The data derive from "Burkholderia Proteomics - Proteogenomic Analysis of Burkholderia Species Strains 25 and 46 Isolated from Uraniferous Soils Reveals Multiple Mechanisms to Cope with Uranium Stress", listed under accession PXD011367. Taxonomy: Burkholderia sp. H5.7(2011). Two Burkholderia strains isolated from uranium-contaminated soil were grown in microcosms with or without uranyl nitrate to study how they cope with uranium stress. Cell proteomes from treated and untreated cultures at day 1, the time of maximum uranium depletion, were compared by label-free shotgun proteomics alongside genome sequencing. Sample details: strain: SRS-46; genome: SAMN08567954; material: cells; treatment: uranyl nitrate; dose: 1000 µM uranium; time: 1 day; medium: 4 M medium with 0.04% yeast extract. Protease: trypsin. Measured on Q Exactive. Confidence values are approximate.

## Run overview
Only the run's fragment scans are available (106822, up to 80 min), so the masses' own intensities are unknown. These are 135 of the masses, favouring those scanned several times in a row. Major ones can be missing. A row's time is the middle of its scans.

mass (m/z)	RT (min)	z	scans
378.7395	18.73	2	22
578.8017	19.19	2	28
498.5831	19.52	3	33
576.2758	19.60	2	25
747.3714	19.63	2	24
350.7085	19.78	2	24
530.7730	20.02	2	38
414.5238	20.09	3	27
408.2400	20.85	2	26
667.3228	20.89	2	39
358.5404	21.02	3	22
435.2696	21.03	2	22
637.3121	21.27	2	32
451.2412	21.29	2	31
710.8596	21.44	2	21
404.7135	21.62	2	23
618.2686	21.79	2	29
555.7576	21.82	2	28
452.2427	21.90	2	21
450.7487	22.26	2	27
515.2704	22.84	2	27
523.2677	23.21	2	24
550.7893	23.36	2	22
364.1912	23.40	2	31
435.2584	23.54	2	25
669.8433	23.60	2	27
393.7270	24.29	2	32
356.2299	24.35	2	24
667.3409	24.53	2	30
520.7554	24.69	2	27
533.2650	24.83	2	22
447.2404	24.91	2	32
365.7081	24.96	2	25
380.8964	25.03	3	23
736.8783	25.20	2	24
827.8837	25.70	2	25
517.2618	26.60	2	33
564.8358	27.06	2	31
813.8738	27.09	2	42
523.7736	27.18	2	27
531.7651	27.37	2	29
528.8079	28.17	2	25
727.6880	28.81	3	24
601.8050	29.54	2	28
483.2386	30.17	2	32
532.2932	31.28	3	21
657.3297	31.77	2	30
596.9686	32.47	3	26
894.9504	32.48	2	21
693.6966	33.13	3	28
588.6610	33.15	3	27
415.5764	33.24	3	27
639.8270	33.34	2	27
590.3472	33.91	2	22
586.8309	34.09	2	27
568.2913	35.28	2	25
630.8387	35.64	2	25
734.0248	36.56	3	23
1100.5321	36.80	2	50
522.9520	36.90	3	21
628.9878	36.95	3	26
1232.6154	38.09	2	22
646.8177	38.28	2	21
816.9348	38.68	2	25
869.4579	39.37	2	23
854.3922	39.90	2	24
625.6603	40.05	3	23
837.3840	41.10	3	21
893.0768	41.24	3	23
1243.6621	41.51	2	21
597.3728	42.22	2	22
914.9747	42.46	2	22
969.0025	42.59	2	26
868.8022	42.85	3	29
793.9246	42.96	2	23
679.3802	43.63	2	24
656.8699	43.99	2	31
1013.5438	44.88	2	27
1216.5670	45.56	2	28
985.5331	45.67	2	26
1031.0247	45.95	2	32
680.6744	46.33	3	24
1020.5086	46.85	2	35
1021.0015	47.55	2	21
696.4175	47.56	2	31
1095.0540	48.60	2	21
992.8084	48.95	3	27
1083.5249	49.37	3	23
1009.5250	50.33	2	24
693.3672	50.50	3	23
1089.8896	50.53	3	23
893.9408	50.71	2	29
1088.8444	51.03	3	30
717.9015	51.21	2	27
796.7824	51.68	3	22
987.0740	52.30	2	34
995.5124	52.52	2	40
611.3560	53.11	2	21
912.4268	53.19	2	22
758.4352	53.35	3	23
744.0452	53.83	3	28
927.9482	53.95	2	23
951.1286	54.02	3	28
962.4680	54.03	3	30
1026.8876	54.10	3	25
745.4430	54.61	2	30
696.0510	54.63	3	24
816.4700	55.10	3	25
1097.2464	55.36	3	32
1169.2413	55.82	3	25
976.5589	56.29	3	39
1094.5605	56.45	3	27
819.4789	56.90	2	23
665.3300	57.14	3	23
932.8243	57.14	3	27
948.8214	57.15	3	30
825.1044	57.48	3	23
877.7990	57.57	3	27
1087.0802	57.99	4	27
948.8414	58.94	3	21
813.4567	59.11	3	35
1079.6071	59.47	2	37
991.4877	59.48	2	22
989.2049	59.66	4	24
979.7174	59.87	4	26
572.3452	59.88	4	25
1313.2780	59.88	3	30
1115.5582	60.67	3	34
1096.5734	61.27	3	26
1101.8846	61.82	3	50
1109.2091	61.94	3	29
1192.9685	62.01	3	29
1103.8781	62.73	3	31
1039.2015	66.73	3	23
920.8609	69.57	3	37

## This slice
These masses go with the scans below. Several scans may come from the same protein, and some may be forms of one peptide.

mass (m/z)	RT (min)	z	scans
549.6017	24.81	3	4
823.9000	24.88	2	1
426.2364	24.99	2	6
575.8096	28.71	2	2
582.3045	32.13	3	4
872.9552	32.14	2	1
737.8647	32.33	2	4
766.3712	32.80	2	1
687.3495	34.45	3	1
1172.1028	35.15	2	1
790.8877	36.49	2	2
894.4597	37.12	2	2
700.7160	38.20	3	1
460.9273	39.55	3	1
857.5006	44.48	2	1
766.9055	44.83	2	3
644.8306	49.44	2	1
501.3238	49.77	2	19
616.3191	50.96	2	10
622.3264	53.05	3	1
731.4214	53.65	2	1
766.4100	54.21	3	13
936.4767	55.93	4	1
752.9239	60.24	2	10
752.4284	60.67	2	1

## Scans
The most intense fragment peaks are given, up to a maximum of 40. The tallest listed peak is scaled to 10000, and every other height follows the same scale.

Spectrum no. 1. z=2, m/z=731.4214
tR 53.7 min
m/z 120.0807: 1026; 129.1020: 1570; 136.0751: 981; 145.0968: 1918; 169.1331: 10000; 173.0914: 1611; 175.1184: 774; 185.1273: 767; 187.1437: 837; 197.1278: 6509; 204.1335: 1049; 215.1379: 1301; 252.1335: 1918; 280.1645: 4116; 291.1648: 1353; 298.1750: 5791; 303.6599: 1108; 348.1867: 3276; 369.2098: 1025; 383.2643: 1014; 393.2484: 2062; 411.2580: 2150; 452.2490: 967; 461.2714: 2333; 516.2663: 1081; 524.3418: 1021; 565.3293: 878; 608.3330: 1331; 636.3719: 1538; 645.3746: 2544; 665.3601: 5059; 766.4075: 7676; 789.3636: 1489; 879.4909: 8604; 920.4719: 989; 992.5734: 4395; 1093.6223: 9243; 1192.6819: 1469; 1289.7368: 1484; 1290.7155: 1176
Proposed peptides:
* ATPVTILTGFLGSGK, high
Labelled peaks: 169.13 (internal PV-CO) | 1093.62 (y11) | 879.49 (y9) | 766.41 (y8) | 197.13 (internal PV) | 298.18 (internal TPV) | 665.36 (y7) | 992.57 (y10) | 280.16 (internal TPV-H2O) | 348.19 (y4) | 645.37 (y13(2+)) | 461.27 (y5) | 411.26 (internal PVTI) | 145.10 (a2) | 252.13 (b3-H2O) | 173.09 (b2) | 129.10 (y1-H2O) | 636.37 (y13-H2O(2+)) | 1289.74 (y13) | 1192.68 (y12) | 291.16 (y3) | 608.33 (y6) | 215.14 (internal TI) | 204.13 (y2) | 120.08 (imm F) | 369.21 (b4) | 524.34 (internal PVTIL) | 452.25 (b5-H2O) | 565.33 (b6-H2O) | 187.14 (internal TI-CO)

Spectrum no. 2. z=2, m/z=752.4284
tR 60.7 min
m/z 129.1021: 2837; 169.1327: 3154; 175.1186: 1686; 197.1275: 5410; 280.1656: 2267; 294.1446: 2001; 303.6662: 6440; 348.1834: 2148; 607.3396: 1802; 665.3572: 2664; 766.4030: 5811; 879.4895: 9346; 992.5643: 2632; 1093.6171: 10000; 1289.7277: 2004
Relative to scan 1, this peptide measures about 42.01 Da heavier. The peaks in common include that scan's y4, y7, y8, y9, y10, y11 and y13.
Proposed peptides:
* [+42.0106]-ATPVTILTGFLGSGK, high
Labelled peaks: 1093.62 (y11) | 879.49 (y9) | 766.40 (y8) | 197.13 (internal PV) | 169.13 (internal PV-CO) | 129.10 (y1-H2O) | 665.36 (y7) | 992.56 (y10) | 348.18 (y4) | 1289.73 (y13) | 294.14 (b3-H2O) | 607.34 (b6-H2O)

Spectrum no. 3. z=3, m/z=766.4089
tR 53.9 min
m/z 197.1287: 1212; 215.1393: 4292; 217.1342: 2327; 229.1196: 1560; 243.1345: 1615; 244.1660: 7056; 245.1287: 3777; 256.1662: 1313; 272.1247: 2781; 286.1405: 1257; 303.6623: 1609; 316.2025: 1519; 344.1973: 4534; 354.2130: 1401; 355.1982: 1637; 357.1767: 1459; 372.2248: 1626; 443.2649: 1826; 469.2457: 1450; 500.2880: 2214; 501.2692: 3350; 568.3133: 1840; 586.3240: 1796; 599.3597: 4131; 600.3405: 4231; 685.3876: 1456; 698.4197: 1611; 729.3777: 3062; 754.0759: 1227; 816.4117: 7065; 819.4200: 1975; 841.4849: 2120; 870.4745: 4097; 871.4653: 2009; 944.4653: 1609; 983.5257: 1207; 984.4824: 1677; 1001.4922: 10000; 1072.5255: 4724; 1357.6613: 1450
Proposed peptides: unidentified

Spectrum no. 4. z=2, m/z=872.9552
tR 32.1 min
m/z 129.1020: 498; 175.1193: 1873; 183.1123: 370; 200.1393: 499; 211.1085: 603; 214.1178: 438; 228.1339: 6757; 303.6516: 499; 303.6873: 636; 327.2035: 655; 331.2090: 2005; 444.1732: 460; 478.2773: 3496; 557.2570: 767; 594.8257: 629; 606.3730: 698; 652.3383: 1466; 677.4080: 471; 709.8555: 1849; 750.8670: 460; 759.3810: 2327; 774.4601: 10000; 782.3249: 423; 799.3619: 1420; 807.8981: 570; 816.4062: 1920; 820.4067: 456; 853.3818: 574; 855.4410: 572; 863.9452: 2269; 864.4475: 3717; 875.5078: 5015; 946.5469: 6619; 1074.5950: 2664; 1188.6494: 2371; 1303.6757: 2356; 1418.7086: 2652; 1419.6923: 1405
Proposed peptides:
* INVDDNQATPAKFGVR, high
Labelled peaks: 774.46 (y7) | 228.13 (b2) | 946.55 (y9) | 875.51 (y8) | 864.45 (p-NH3(2+)) | 478.28 (y4) | 1074.60 (y10) | 1418.71 (y13) | 1188.65 (y11) | 1303.68 (y12) | 759.38 (y14(2+)) | 863.95 (p-H2O(2+)) | 331.21 (y3) | 816.41 (y15(2+)) | 175.12 (y1) | 709.86 (y13(2+)) | 652.34 (y12(2+)) | 799.36 (b7) | 557.26 (b5) | 606.37 (y5) | 327.20 (b3) | 594.83 (y11(2+)) | 211.11 (b2-NH3) | 807.90 (y15-NH3(2+)) | 200.14 (a2) | 677.41 (y6) | 444.17 (internal NVDD) | 750.87 (y14-NH3(2+)) | 214.12 (internal NV) | 782.32 (b7-NH3)

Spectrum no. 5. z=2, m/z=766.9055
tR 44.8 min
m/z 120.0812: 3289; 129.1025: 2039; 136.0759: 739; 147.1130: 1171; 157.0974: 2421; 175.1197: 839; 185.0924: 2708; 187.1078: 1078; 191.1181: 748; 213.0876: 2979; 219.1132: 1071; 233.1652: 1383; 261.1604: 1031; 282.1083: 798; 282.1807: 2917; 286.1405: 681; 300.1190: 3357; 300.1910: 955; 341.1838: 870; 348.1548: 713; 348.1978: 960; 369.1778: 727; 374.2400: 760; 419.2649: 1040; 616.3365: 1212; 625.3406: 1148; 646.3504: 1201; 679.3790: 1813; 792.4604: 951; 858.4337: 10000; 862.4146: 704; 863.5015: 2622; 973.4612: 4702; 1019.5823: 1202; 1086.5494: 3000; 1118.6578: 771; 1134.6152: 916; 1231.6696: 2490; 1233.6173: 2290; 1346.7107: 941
Proposed peptides:
* VSLFIDPDETQIR, high
Labelled peaks: 858.43 (y7) | 973.46 (y8) | 120.08 (imm F) | 1086.55 (y9) | 213.09 (internal DP) | 282.18 (b3-H2O) | 185.09 (internal DP-CO) | 1233.62 (y10) | 233.17 (internal LF-CO) | 646.35 (y5) | 187.11 (b2) | 261.16 (internal LF) | 300.19 (b3) | 1346.71 (y11) | 175.12 (y1)

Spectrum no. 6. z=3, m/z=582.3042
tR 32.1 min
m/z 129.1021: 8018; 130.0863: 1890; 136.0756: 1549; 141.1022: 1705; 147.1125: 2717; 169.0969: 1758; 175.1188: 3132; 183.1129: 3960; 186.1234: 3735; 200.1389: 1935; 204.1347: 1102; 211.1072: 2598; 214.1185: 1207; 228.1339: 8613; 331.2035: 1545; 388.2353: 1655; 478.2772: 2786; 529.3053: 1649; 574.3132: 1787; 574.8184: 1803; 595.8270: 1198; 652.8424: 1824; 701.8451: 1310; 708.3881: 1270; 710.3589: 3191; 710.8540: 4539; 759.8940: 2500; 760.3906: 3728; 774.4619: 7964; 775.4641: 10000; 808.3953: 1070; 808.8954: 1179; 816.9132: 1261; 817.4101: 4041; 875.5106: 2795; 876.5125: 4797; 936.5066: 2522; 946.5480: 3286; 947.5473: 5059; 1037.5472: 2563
The same neutral mass as scan 4, at another charge and at about the same time. Recurring here: that scan's b2, y1, y4, y7, y8 and y9.
Proposed peptides:
* INVDDNQATPAKFGVR, fairly high
Labelled peaks: 228.13 (b2) | 774.46 (y7) | 946.55 (y9) | 175.12 (y1) | 875.51 (y8) | 478.28 (y4) | 211.11 (b2-NH3) | 200.14 (a2)

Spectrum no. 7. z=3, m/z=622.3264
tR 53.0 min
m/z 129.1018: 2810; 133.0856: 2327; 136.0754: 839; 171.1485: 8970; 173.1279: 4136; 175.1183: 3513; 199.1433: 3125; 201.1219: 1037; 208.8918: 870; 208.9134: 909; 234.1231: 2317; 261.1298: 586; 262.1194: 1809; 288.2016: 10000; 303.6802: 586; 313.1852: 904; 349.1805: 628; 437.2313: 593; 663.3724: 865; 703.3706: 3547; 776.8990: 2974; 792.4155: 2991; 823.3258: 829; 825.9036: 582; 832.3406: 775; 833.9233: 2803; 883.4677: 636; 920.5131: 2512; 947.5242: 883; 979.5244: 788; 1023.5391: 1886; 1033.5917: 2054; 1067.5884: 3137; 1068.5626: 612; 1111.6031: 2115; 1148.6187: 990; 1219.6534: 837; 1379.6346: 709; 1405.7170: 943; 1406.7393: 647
Proposed peptides:
* VVNFGEADIKEIFDLR, fairly high
Labelled peaks: 288.20 (y2) | 171.15 (a2) | 703.37 (y12(2+)) | 175.12 (y1) | 199.14 (b2) | 792.42 (y6) | 776.90 (y13(2+)) | 833.92 (y14(2+)) | 920.51 (y7) | 234.12 (internal NF-CO) | 1033.59 (y8) | 262.12 (internal NF) | 1148.62 (y9) | 1405.72 (y12) | 313.19 (b3) | 663.37 (y5) | 1219.65 (y10) | 883.47 (y15(2+))

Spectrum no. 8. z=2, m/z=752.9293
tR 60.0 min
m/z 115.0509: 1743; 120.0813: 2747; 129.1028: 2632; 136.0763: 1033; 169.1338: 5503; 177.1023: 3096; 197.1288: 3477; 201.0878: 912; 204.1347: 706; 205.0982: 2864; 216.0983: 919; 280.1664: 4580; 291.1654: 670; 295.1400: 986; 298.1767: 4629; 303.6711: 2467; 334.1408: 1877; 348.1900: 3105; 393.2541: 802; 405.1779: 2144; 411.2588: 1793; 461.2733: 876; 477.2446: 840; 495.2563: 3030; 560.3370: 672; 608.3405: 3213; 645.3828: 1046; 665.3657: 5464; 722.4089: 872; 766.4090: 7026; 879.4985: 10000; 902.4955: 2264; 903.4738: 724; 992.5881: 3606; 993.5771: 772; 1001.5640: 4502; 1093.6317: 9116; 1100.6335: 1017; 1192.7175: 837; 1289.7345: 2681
Against scan 1, this peptide measures about 43.02 Da heavier. Recurring here: that scan's y6, y7, y8, y9, y10, y11, y13 and y13(2+).
Proposed peptides:
* [+43.0058]-ATPVTILTGFLGSGK, medium
Labelled peaks: 879.50 (y9) | 1093.63 (y11) | 766.41 (y8) | 169.13 (internal PV-CO) | 665.37 (y7) | 298.18 (internal TPV) | 280.17 (internal TPV-H2O) | 992.59 (y10) | 197.13 (internal PV) | 608.34 (y6) | 348.19 (y4) | 177.10 (internal GF-CO) | 495.26 (b5-H2O) | 205.10 (internal GF) | 120.08 (imm F) | 1289.73 (y13) | 129.10 (y1-H2O) | 411.26 (internal PVTI) | 115.05 (b1) | 645.38 (y13(2+)) | 295.14 (b3-H2O) | 216.10 (b2) | 461.27 (y5) | 204.13 (y2) | 291.17 (y3)

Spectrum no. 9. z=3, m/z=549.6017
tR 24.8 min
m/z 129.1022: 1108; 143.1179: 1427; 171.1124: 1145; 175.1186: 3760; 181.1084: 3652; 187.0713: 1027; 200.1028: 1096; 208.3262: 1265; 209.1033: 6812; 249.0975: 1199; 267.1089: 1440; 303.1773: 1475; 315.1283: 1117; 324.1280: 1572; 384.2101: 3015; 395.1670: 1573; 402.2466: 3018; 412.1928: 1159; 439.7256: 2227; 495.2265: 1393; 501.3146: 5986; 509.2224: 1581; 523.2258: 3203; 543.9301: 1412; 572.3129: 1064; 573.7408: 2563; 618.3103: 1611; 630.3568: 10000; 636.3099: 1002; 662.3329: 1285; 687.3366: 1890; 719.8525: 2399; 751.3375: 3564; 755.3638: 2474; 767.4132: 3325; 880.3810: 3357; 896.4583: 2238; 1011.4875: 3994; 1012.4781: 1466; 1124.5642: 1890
Proposed peptides:
* HADAQLDEHEVVQR, high
Labelled peaks: 630.36 (y5) | 209.10 (b2) | 501.31 (y4) | 1011.49 (y8) | 175.12 (y1) | 181.11 (a2) | 751.34 (b7) | 880.38 (b8) | 767.41 (y6) | 523.23 (b5) | 402.25 (y3) | 384.21 (y6(2+)) | 573.74 (b10(2+)) | 755.36 (y13(2+)) | 719.85 (y12(2+)) | 896.46 (y7) | 439.73 (y7-H2O(2+)) | 1124.56 (y9) | 509.22 (b9(2+)) | 395.17 (b4) | 324.13 (b3) | 303.18 (y2) | 267.11 (internal EH) | 543.93 (p-NH3(3+)) | 662.33 (y11(2+)) | 249.10 (internal EH-H2O) | 315.13 (internal DAQ) | 200.10 (internal AQ) | 187.07 (internal AD) | 636.31 (b6)

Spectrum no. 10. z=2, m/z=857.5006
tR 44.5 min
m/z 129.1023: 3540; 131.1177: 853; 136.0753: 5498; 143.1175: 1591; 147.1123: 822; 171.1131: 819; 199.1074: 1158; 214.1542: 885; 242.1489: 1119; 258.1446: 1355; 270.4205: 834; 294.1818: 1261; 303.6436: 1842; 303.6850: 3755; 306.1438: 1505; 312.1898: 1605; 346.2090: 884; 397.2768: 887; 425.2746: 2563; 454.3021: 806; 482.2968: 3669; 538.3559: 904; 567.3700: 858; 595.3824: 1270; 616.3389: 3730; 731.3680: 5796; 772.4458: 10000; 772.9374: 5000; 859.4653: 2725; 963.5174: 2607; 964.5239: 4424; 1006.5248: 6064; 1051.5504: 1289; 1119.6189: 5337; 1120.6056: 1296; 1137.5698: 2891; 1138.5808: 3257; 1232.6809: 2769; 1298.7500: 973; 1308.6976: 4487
Proposed peptides:
* GIPTLILFKN[+0.9840]GAAAAQK, high
Labelled peaks: 772.45 (y15(2+)) | 1006.52 (y10) | 731.37 (y8) | 1119.62 (y11) | 616.34 (y7) | 482.30 (b5) | 129.10 (y1-H2O) | 859.47 (y9) | 425.27 (internal IPTL) | 312.19 (internal IPT) | 143.12 (a2) | 258.14 (y2-NH3) | 595.38 (b6) | 294.18 (internal IPT-H2O) | 199.11 (internal PT) | 538.36 (internal PTLIL) | 346.21 (y3) | 147.11 (y1) | 171.11 (b2) | 454.30 (a5)

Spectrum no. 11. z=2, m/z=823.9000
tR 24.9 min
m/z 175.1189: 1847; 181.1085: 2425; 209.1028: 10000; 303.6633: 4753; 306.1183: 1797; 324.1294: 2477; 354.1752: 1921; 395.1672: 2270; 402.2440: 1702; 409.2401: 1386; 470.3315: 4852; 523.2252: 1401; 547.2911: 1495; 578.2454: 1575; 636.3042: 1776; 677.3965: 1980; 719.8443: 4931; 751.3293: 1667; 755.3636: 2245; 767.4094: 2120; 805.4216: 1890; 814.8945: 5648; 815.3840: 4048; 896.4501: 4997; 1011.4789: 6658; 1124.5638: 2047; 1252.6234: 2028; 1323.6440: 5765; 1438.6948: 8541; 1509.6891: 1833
Same neutral mass as scan 9, at another charge and at about the same time. Shared peaks include scan 9's y1, y3, y6, y7, y8, y9, y12(2+) and y13(2+).
Proposed peptides:
* HADAQLDEHEVVQR, high
Labelled peaks: 209.10 (b2) | 1438.69 (y12) | 1011.48 (y8) | 1323.64 (y11) | 814.89 (p-H2O(2+)) | 896.45 (y7) | 719.84 (y12(2+)) | 815.38 (p-NH3(2+)) | 324.13 (b3) | 181.11 (a2) | 395.17 (b4) | 755.36 (y13(2+)) | 767.41 (y6) | 1124.56 (y9) | 1252.62 (y10) | 175.12 (y1) | 306.12 (b3-H2O) | 636.30 (b6) | 402.24 (y3) | 751.33 (b7) | 523.23 (b5)

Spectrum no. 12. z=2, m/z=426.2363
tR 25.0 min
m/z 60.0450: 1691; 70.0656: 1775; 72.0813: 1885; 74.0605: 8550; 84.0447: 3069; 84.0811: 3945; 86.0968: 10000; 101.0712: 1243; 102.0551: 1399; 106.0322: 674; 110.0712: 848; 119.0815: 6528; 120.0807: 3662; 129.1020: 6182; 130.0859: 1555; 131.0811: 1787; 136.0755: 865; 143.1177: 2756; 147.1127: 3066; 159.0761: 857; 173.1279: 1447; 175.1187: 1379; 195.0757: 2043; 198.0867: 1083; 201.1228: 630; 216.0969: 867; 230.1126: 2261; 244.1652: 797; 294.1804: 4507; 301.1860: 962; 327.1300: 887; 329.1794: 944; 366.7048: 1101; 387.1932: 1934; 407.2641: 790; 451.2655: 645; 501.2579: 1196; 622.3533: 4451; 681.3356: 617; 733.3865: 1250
Proposed peptides:
* TQGSAIFK, high
Labelled peaks: 86.10 (imm L/I) | 74.06 (a1) | 129.10 (y1-H2O) | 294.18 (y2) | 622.35 (y6) | 84.08 (imm K-NH3) | 120.08 (imm F) | 84.04 (imm Q-NH3) | 147.11 (y1) | 230.11 (b2) | 131.08 (internal SA-CO) | 60.05 (imm S) | 130.09 (y1-NH3) | 733.39 (y7-NH3) | 101.07 (imm Q) | 366.70 (y7-H2O(2+)) | 198.09 (internal GSA-H2O) | 329.18 (internal GSAI) | 216.10 (internal GSA) | 159.08 (internal SA) | 407.26 (y3)

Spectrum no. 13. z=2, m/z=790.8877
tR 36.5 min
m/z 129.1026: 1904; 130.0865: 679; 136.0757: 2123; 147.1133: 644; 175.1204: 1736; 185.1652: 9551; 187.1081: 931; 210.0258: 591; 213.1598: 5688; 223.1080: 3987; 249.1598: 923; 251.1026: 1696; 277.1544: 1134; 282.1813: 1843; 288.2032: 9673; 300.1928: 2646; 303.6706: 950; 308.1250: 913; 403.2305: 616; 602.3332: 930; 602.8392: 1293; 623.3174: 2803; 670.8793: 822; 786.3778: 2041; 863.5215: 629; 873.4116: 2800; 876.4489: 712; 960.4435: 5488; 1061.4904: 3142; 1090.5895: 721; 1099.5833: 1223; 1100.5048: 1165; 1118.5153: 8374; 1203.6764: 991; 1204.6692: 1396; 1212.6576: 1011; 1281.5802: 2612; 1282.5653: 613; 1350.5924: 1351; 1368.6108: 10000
Proposed peptides:
* IVSYGTSSYGYDIR, high
Labelled peaks: 1368.61 (y12) | 288.20 (y2) | 185.17 (a2) | 1118.52 (y10) | 213.16 (b2) | 960.44 (y8) | 223.11 (internal SY-CO) | 1061.49 (y9) | 623.32 (y5) | 873.41 (y7) | 300.19 (b3) | 1281.58 (y11) | 136.08 (imm Y) | 786.38 (y6) | 282.18 (b3-H2O) | 175.12 (y1) | 251.10 (internal SY) | 1350.59 (y12-H2O) | 1100.50 (y10-H2O) | 187.11 (internal VS) | 308.13 (internal SYG) | 403.23 (y3)

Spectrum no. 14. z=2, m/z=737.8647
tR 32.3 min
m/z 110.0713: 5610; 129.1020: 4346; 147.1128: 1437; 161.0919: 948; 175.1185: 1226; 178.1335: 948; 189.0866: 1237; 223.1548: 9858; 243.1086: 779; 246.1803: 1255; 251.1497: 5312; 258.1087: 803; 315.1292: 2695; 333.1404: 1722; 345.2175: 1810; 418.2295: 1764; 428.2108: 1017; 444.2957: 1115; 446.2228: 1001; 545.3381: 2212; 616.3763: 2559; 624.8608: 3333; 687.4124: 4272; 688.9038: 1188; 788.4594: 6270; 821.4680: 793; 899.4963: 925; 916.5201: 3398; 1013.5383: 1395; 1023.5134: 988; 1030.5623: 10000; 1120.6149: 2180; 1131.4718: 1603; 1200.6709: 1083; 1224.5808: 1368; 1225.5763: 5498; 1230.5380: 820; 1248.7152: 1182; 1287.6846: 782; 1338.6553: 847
Proposed peptides:
* HISDASFEQDVVK, fairly high
Labelled peaks: 223.15 (a2) | 110.07 (imm H) | 251.15 (b2) | 129.10 (y1-H2O) | 147.11 (y1) | 1224.58 (y11) | 246.18 (y2)
Likely co-fragmented peptide: TSSGINQTAATVGLR [z=2] - 175.12 (y1) | 189.09 (b2) | 333.14 (b4) | 444.30 (y4) | 446.22 (b5) | 545.34 (y5) | 616.38 (y6) | 687.41 (y7) | 788.46 (y8) | 916.52 (y9) | 1030.56 (y10) | 1200.67 (y12)

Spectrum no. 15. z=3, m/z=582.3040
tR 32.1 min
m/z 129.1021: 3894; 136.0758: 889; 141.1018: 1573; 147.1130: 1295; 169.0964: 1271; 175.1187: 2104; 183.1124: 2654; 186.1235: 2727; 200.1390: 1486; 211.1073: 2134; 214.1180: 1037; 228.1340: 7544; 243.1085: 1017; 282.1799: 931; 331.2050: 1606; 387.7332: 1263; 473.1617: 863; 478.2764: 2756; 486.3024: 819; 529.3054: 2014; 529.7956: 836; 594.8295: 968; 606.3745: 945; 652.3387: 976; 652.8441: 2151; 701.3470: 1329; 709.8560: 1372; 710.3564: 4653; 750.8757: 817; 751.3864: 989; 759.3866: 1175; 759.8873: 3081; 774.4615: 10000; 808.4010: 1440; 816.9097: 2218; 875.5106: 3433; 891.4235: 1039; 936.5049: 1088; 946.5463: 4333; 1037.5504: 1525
The same precursor as scan 6 and at about the same time. Recurring here: that scan's b2, y1, y4, y7, y8 and y9.
Proposed peptides:
* INVDDNQATPAKFGVR, high
Labelled peaks: 774.46 (y7) | 228.13 (b2) | 946.55 (y9) | 875.51 (y8) | 478.28 (y4) | 186.12 (internal NV-CO) | 211.11 (b2-NH3) | 175.12 (y1) | 331.21 (y3) | 141.10 (internal PA-CO) | 200.14 (a2) | 709.86 (y13(2+)) | 701.35 (y13-NH3(2+)) | 169.10 (internal PA) | 387.73 (y7(2+)) | 759.39 (y14(2+)) | 214.12 (internal NV) | 243.11 (internal NQ) | 652.34 (y12(2+)) | 594.83 (y11(2+)) | 606.37 (y5) | 473.16 (internal DDNQ) | 750.88 (y14-NH3(2+))

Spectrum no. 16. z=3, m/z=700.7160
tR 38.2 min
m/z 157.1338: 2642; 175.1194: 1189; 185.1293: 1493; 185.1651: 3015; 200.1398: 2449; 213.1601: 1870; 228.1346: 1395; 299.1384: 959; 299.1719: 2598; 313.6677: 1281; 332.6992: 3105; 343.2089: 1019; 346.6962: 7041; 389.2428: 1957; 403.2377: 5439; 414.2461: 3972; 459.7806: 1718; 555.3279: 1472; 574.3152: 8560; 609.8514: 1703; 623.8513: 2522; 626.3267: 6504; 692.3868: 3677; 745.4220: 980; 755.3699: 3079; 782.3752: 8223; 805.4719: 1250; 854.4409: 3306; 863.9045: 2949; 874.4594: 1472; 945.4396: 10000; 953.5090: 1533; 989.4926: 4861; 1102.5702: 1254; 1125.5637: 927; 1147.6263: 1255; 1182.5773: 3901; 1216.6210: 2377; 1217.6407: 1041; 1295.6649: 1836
Proposed peptides:
* LREGVHLLGGDVVEPDAPRA, high
Labelled peaks: 574.32 (b11(2+)) | 346.70 (b6(2+)) | 626.33 (y6) | 403.24 (b7(2+)) | 414.25 (y4) | 1182.58 (y12) | 692.39 (b6) | 854.44 (y8) | 755.37 (y7) | 623.85 (b12(2+)) | 1295.66 (y13) | 459.78 (b8(2+)) | 953.51 (y9) | 555.33 (b5) | 228.13 (internal LGG) | 313.67 (y6(2+)) | 1147.63 (b11) | 805.47 (b7) | 343.21 (y3) | 1125.56 (y11)
Likely co-fragmented peptide: AINIDEQVETLR [z=2] - 175.12 (y1) | 185.13 (b2) | 299.17 (b3) | 745.42 (y6) | 989.49 (y8) | 1216.62 (y10)

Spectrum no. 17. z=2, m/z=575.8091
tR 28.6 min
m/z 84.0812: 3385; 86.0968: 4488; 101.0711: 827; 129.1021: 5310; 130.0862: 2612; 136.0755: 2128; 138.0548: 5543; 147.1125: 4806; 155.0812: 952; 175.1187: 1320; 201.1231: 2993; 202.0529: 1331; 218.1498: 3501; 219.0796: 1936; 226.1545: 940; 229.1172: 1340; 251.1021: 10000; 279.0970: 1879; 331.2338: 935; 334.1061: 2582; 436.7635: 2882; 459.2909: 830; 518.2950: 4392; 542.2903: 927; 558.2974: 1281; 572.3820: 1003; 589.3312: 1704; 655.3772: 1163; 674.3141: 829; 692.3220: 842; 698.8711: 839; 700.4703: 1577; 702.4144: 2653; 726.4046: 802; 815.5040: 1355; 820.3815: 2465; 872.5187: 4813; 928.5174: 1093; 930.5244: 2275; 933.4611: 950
Proposed peptides:
* DYGDKLQIAK, high
Labelled peaks: 251.10 (a2) | 129.10 (y1-H2O) | 872.52 (y8) | 147.11 (y1) | 86.10 (imm L/I) | 518.30 (y9(2+)) | 218.15 (y2) | 84.08 (imm K-NH3) | 201.12 (y2-NH3) | 436.76 (y8(2+)) | 130.09 (y1-NH3) | 820.38 (b7) | 136.08 (imm Y) | 279.10 (b2) | 700.47 (y6) | 815.50 (y7) | 933.46 (b8) | 331.23 (y3) | 692.32 (b6) | 459.29 (y4) | 674.31 (b6-H2O) | 101.07 (imm Q)
Likely co-fragmented peptide: AM[+15.9949]DILTNQVK [z=2] - 219.08 (b2) | 334.11 (b3) | 589.33 (y5) | 702.41 (y6) | 930.52 (y8)

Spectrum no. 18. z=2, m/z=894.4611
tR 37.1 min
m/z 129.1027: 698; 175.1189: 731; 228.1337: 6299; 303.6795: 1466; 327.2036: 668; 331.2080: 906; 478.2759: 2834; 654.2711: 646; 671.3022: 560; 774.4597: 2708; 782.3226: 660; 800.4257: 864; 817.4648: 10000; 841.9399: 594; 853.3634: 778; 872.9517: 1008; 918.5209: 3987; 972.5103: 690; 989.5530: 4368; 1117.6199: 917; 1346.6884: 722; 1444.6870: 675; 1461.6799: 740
Against scan 4, the neutral mass is about 43.01 Da heavier. Shared peaks include that scan's b2, b3, y1, y3 and y4. Moved by the same mass: that scan's y7 to 817.46, y8 to 918.52, y9 to 989.55, y10 to 1117.62, y12 to 1346.69.
Proposed peptides:
* INVDDNQATPAK[+43.0058]FGVR, fairly high
Labelled peaks: 817.46 (y7) | 228.13 (b2) | 989.55 (y9) | 918.52 (y8) | 478.28 (y4) | 1117.62 (y10) | 331.21 (y3) | 800.43 (y7-NH3) | 853.36 (b8-NH3) | 1461.68 (y13) | 175.12 (y1) | 1346.69 (y12) | 972.51 (y9-NH3) | 1444.69 (y13-NH3) | 327.20 (b3) | 782.32 (b7-NH3) | 654.27 (b6-NH3) | 671.30 (b6)

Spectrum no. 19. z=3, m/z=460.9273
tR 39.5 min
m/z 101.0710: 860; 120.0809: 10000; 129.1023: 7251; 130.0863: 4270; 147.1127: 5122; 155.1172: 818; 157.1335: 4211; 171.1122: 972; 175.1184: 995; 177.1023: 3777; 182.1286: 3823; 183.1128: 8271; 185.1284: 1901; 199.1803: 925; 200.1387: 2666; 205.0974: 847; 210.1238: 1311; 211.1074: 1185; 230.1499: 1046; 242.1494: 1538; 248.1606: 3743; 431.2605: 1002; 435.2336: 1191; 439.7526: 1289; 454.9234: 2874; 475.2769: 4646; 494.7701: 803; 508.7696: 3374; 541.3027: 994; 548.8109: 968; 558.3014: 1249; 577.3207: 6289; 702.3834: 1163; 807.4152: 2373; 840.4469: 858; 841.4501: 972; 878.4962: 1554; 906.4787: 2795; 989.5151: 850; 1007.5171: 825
Proposed peptides:
* QVGFADRLFVTK, high
Labelled peaks: 120.08 (imm F) | 129.10 (y1-H2O) | 577.32 (y10(2+)) | 147.11 (y1) | 475.28 (y8(2+)) | 130.09 (y1-NH3) | 177.10 (internal GF-CO) | 248.16 (y2) | 508.77 (b9-H2O(2+)) | 454.92 (p-H2O(3+)) | 200.14 (a2) | 210.12 (b2-H2O) | 558.30 (b10-H2O(2+)) | 435.23 (b8-H2O(2+)) | 211.11 (b2-NH3) | 230.15 (y2-H2O) | 548.81 (y9(2+)) | 101.07 (a1) | 205.10 (internal GF)

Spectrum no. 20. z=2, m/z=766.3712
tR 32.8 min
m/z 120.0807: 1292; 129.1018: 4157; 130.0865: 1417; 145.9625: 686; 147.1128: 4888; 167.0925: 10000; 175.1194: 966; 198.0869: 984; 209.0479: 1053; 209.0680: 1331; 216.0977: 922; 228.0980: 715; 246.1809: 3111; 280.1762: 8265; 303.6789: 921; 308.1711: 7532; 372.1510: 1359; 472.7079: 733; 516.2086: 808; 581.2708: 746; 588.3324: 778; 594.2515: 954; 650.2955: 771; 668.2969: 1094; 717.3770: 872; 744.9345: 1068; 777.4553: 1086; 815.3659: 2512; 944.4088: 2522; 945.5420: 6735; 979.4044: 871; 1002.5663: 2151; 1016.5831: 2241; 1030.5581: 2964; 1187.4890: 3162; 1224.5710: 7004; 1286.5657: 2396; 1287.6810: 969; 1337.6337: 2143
Relative to scan 14, the neutral mass is about 57.01 Da heavier. Shared peaks include that scan's y1, y2 and y11. Moved by the same mass: scan 14's b2 to 308.17.
Proposed peptides:
* H[+57.0215]ISDASFEQDVVK, medium
Labelled peaks: 167.09 (a1) | 280.18 (a2) | 308.17 (b2) | 1224.57 (y11) | 147.11 (y1) | 129.10 (y1-H2O) | 1187.49 (b10) | 246.18 (y2) | 944.41 (b8) | 815.37 (b7) | 1286.57 (b11) | 130.09 (y1-NH3) | 120.08 (imm F) | 668.30 (b6) | 594.25 (b10(2+)) | 717.38 (y6) | 588.33 (y5) | 650.30 (b6-H2O) | 581.27 (b5) | 472.71 (b8(2+))

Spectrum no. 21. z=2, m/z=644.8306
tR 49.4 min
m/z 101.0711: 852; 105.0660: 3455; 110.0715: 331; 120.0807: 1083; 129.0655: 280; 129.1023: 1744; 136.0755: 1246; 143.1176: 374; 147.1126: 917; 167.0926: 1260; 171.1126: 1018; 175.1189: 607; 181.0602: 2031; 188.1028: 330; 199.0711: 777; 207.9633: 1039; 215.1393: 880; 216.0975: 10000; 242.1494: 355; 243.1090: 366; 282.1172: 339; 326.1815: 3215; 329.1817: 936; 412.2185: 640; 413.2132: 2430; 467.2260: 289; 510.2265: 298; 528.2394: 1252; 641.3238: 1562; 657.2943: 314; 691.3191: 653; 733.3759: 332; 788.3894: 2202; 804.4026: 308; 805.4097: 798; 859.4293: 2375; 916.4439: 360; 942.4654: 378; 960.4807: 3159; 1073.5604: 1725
Proposed peptides:
* SQLTAFLDSH[+57.0215]L, medium
Labelled peaks: 216.10 (b2) | 326.18 (y2) | 960.48 (y8) | 413.21 (y3) | 859.43 (y7) | 788.39 (y6) | 1073.56 (y9) | 641.32 (y5) | 528.24 (y4) | 120.08 (imm F) | 329.18 (b3) | 215.14 (internal LT) | 101.07 (imm Q) | 199.07 (b2-NH3) | 412.22 (b4-H2O) | 942.47 (y8-H2O) | 242.15 (internal QL) | 282.12 (internal SH[+57.0215]) | 110.07 (imm H) | 188.10 (a2) | 510.23 (y4-H2O)

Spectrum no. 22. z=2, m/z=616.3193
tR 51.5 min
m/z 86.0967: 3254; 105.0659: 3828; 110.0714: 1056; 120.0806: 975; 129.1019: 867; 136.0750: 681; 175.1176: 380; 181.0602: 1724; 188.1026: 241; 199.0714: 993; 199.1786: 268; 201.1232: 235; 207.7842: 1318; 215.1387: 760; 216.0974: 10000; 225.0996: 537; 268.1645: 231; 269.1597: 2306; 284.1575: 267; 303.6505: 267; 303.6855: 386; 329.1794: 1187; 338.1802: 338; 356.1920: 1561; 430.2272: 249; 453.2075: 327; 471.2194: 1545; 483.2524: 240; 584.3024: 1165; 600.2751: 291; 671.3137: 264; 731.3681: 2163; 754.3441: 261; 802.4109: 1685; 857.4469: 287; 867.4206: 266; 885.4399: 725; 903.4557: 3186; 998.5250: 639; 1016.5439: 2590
Proposed peptides:
* SQLTAFLDSHL, high
Labelled peaks: 216.10 (b2) | 86.10 (imm L/I) | 903.46 (y8) | 1016.54 (y9) | 269.16 (y2) | 731.37 (y6) | 802.41 (y7) | 356.19 (y3) | 471.22 (y4) | 329.18 (b3) | 584.30 (y5) | 110.07 (imm H) | 199.07 (b2-NH3) | 120.08 (imm F) | 215.14 (internal LT) | 885.44 (y8-H2O) | 998.53 (y9-H2O) | 225.10 (internal SH) | 338.18 (y3-H2O) | 453.21 (y4-H2O) | 430.23 (b4) | 188.10 (a2) | 483.25 (b5-H2O)

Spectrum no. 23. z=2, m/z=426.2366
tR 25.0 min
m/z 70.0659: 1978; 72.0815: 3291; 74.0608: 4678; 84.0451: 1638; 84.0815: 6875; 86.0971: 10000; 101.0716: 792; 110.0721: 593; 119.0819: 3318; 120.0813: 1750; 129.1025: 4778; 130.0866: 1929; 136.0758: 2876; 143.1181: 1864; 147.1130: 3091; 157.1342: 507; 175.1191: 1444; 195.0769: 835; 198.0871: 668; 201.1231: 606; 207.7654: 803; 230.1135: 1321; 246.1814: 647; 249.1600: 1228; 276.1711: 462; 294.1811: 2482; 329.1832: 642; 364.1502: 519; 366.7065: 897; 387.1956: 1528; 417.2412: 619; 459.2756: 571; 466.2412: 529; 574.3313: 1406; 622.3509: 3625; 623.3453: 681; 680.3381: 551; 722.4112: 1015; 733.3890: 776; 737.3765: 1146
The same precursor as scan 12 and at about the same time. The peaks in common include that scan's b2, y1, y2 and y6.
Proposed peptides:
* TQGSAIFK, fairly high
Labelled peaks: 86.10 (imm L/I) | 84.08 (imm K-NH3) | 129.10 (y1-H2O) | 74.06 (a1) | 622.35 (y6) | 147.11 (y1) | 294.18 (y2) | 130.09 (y1-NH3) | 120.08 (imm F) | 84.05 (imm Q-NH3) | 230.11 (b2) | 366.71 (y7-H2O(2+)) | 101.07 (imm Q) | 733.39 (y7-NH3) | 329.18 (internal GSAI) | 276.17 (y2-H2O)

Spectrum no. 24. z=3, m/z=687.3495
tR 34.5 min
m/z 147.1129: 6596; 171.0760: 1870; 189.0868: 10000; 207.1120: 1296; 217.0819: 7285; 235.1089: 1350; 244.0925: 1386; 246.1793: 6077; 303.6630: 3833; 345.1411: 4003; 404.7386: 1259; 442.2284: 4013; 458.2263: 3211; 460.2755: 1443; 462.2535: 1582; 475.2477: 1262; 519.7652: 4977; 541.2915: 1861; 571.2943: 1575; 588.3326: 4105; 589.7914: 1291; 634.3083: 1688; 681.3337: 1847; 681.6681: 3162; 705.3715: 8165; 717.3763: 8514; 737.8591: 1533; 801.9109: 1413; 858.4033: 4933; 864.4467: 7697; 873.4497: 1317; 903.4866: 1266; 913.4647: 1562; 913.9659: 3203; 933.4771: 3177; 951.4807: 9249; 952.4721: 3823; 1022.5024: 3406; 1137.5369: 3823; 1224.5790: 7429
Against scan 14, the neutral mass is about 585.31 Da heavier. Shared peaks include scan 14's y1, y2 and y11.
Proposed peptides:
* SEQIKHISDASFEQDVVK, high
Labelled peaks: 189.09 (a2) | 951.48 (y8) | 717.38 (y6) | 705.37 (b6-H2O) | 864.45 (y7) | 1224.58 (y11) | 217.08 (b2) | 147.11 (y1) | 246.18 (y2) | 519.77 (b9(2+)) | 858.40 (b15(2+)) | 588.33 (y5) | 442.23 (internal QDVV) | 345.14 (b3) | 1137.54 (y10) | 1022.50 (y9) | 458.23 (b4) | 913.97 (y16-NH3(2+)) | 933.48 (y8-H2O) | 681.67 (p-NH3(3+)) | 681.33 (p-H2O(3+)) | 462.25 (b8(2+)) | 913.46 (y16-H2O(2+)) | 737.86 (y13(2+)) | 460.28 (y4) | 801.91 (y14(2+)) | 244.09 (internal QD) | 235.11 (internal SF) | 207.11 (internal SF-CO) | 589.79 (b11-H2O(2+))

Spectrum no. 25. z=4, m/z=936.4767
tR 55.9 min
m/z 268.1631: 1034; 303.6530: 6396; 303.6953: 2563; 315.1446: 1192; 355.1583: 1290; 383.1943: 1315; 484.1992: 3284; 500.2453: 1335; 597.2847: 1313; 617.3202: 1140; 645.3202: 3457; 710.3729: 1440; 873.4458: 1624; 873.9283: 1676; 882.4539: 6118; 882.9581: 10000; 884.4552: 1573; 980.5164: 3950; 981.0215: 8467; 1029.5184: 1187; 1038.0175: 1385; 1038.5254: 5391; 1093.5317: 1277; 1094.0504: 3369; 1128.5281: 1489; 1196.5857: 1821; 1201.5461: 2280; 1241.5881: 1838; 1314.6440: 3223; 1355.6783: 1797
Proposed peptides: not identified

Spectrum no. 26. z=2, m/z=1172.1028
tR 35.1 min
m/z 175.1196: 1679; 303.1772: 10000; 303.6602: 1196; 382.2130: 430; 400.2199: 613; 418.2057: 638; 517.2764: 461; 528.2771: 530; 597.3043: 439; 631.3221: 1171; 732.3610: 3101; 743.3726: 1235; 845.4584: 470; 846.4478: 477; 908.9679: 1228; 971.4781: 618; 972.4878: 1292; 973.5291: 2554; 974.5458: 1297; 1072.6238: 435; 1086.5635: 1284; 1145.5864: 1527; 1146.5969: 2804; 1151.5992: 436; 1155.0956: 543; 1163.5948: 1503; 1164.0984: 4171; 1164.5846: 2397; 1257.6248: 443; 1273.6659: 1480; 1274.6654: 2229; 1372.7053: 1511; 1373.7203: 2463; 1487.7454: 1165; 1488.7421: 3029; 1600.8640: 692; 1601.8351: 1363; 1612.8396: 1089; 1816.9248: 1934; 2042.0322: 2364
Proposed peptides: unidentified

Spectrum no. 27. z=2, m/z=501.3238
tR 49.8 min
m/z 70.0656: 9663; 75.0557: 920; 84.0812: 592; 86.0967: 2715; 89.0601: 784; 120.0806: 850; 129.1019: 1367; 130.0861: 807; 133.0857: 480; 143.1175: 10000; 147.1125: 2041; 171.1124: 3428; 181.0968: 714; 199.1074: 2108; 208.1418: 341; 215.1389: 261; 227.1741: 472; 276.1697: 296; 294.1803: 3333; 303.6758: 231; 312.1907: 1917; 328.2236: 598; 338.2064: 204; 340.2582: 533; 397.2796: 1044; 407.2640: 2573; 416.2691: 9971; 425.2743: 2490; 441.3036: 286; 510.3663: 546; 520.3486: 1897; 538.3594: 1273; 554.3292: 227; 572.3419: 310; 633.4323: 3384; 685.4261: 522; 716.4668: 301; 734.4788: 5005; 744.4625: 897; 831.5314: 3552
Relative to scan 10, this peptide measures about 712.35 Da lighter. The peaks in common include that scan's b2 and y1. Shifted by that mass, divided by the ion's charge: scan 10's y11 to 407.26 (y3 here), y15(2+) to 416.27 (y7(2+) here).
Proposed peptides:
* GIPTLILFK, high
Labelled peaks: 143.12 (a2) | 416.27 (y7(2+)) | 70.07 (imm P) | 734.48 (y6) | 831.53 (y7) | 171.11 (b2) | 633.43 (y5) | 294.18 (y2) | 86.10 (imm L/I) | 407.26 (y3) | 425.27 (internal IPTL) | 199.11 (internal PT) | 147.11 (y1) | 312.19 (internal IPT) | 520.35 (y4) | 129.10 (y1-H2O) | 538.36 (internal PTLIL) | 120.08 (imm F) | 130.09 (y1-NH3) | 181.10 (internal PT-H2O) | 328.22 (internal TLI) | 84.08 (imm K-NH3) | 340.26 (internal LIL) | 685.43 (internal PTLILF) | 227.17 (internal LI) | 716.47 (y6-H2O) | 276.17 (y2-H2O) | 441.30 (internal TLIL) | 215.14 (internal TL)

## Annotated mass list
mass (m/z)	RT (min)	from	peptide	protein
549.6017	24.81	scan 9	HADAQLDEHEVVQR	GTP-binding protein (A0AAX2RQ79) (or a close relative)
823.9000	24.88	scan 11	HADAQLDEHEVVQR	GTP-binding protein (A0AAX2RQ79) (or a close relative)
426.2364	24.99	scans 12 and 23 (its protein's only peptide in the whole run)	TQGSAIFK	Patatin (A0A0J5ZXS1) (rests on one peptide)
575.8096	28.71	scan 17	DYGDKLQIAK	Thioredoxin (A0A106WB74)
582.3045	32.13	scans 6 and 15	INVDDNQATPAKFGVR	Thioredoxin (A0A106WB74)
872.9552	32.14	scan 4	INVDDNQATPAKFGVR	Thioredoxin (A0A106WB74)
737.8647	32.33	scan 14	HISDASFEQDVVK	Thioredoxin (A0A106WB74)
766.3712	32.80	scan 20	H[+57.0215]ISDASFEQDVVK (uncertain)	Thioredoxin (A0A106WB74), if the peptide is right
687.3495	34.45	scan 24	SEQIKHISDASFEQDVVK	Thioredoxin (A0A106WB74)
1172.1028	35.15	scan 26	unknown	-
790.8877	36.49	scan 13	IVSYGTSSYGYDIR	dcd
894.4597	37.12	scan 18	INVDDNQATPAK[+43.0058]FGVR	Thioredoxin (A0A106WB74)
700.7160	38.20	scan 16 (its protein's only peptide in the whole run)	LREGVHLLGGDVVEPDAPRA	Damage-inducible protein (A0A1B4L9L5) (rests on one peptide)
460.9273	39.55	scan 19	QVGFADRLFVTK	a variant or close relative of GTP-binding protein (A0AAX2RQ79)
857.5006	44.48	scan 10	GIPTLILFKN[+0.9840]GAAAAQK	Thioredoxin (A0A106WB74)
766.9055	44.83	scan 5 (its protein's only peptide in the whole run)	VSLFIDPDETQIR	pdxJ (rests on one peptide)
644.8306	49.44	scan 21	SQLTAFLDSH[+57.0215]L (uncertain)	Thioredoxin (A0A106WB74), if the peptide is right
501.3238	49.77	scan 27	GIPTLILFK	Thioredoxin (A0A106WB74)
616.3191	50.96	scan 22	SQLTAFLDSHL	Thioredoxin (A0A106WB74)
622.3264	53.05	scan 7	VVNFGEADIKEIFDLR	GTP-binding protein (A0AAX2RQ79)
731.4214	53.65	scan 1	ATPVTILTGFLGSGK	GTP-binding protein (A0AAX2RQ79)
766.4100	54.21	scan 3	unknown	-
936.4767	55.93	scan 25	unknown	-
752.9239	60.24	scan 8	[+43.0058]-ATPVTILTGFLGSGK (uncertain)	GTP-binding protein (A0AAX2RQ79), if the peptide is right
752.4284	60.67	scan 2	[+42.0106]-ATPVTILTGFLGSGK	GTP-binding protein (A0AAX2RQ79)

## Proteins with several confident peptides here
- Scans 1, 2, 7, 9, 11 and 19: 4 peptides of GTP-binding protein (E3D37_16780, A0AAX2RQ79, Burkholderia cepacia) or of its close relatives. Scan 8 may belong here too.
- Scans 4, 6, 10, 14, 15, 17, 18, 22, 24 and 27: 7 peptides of Thioredoxin (BGV66_23190, A0A106WB74, Burkholderia ubonensis). These scans cover residues 2-19, 49-91 and 98-108 of its 108 residues. Scans 20 and 21 may belong here too.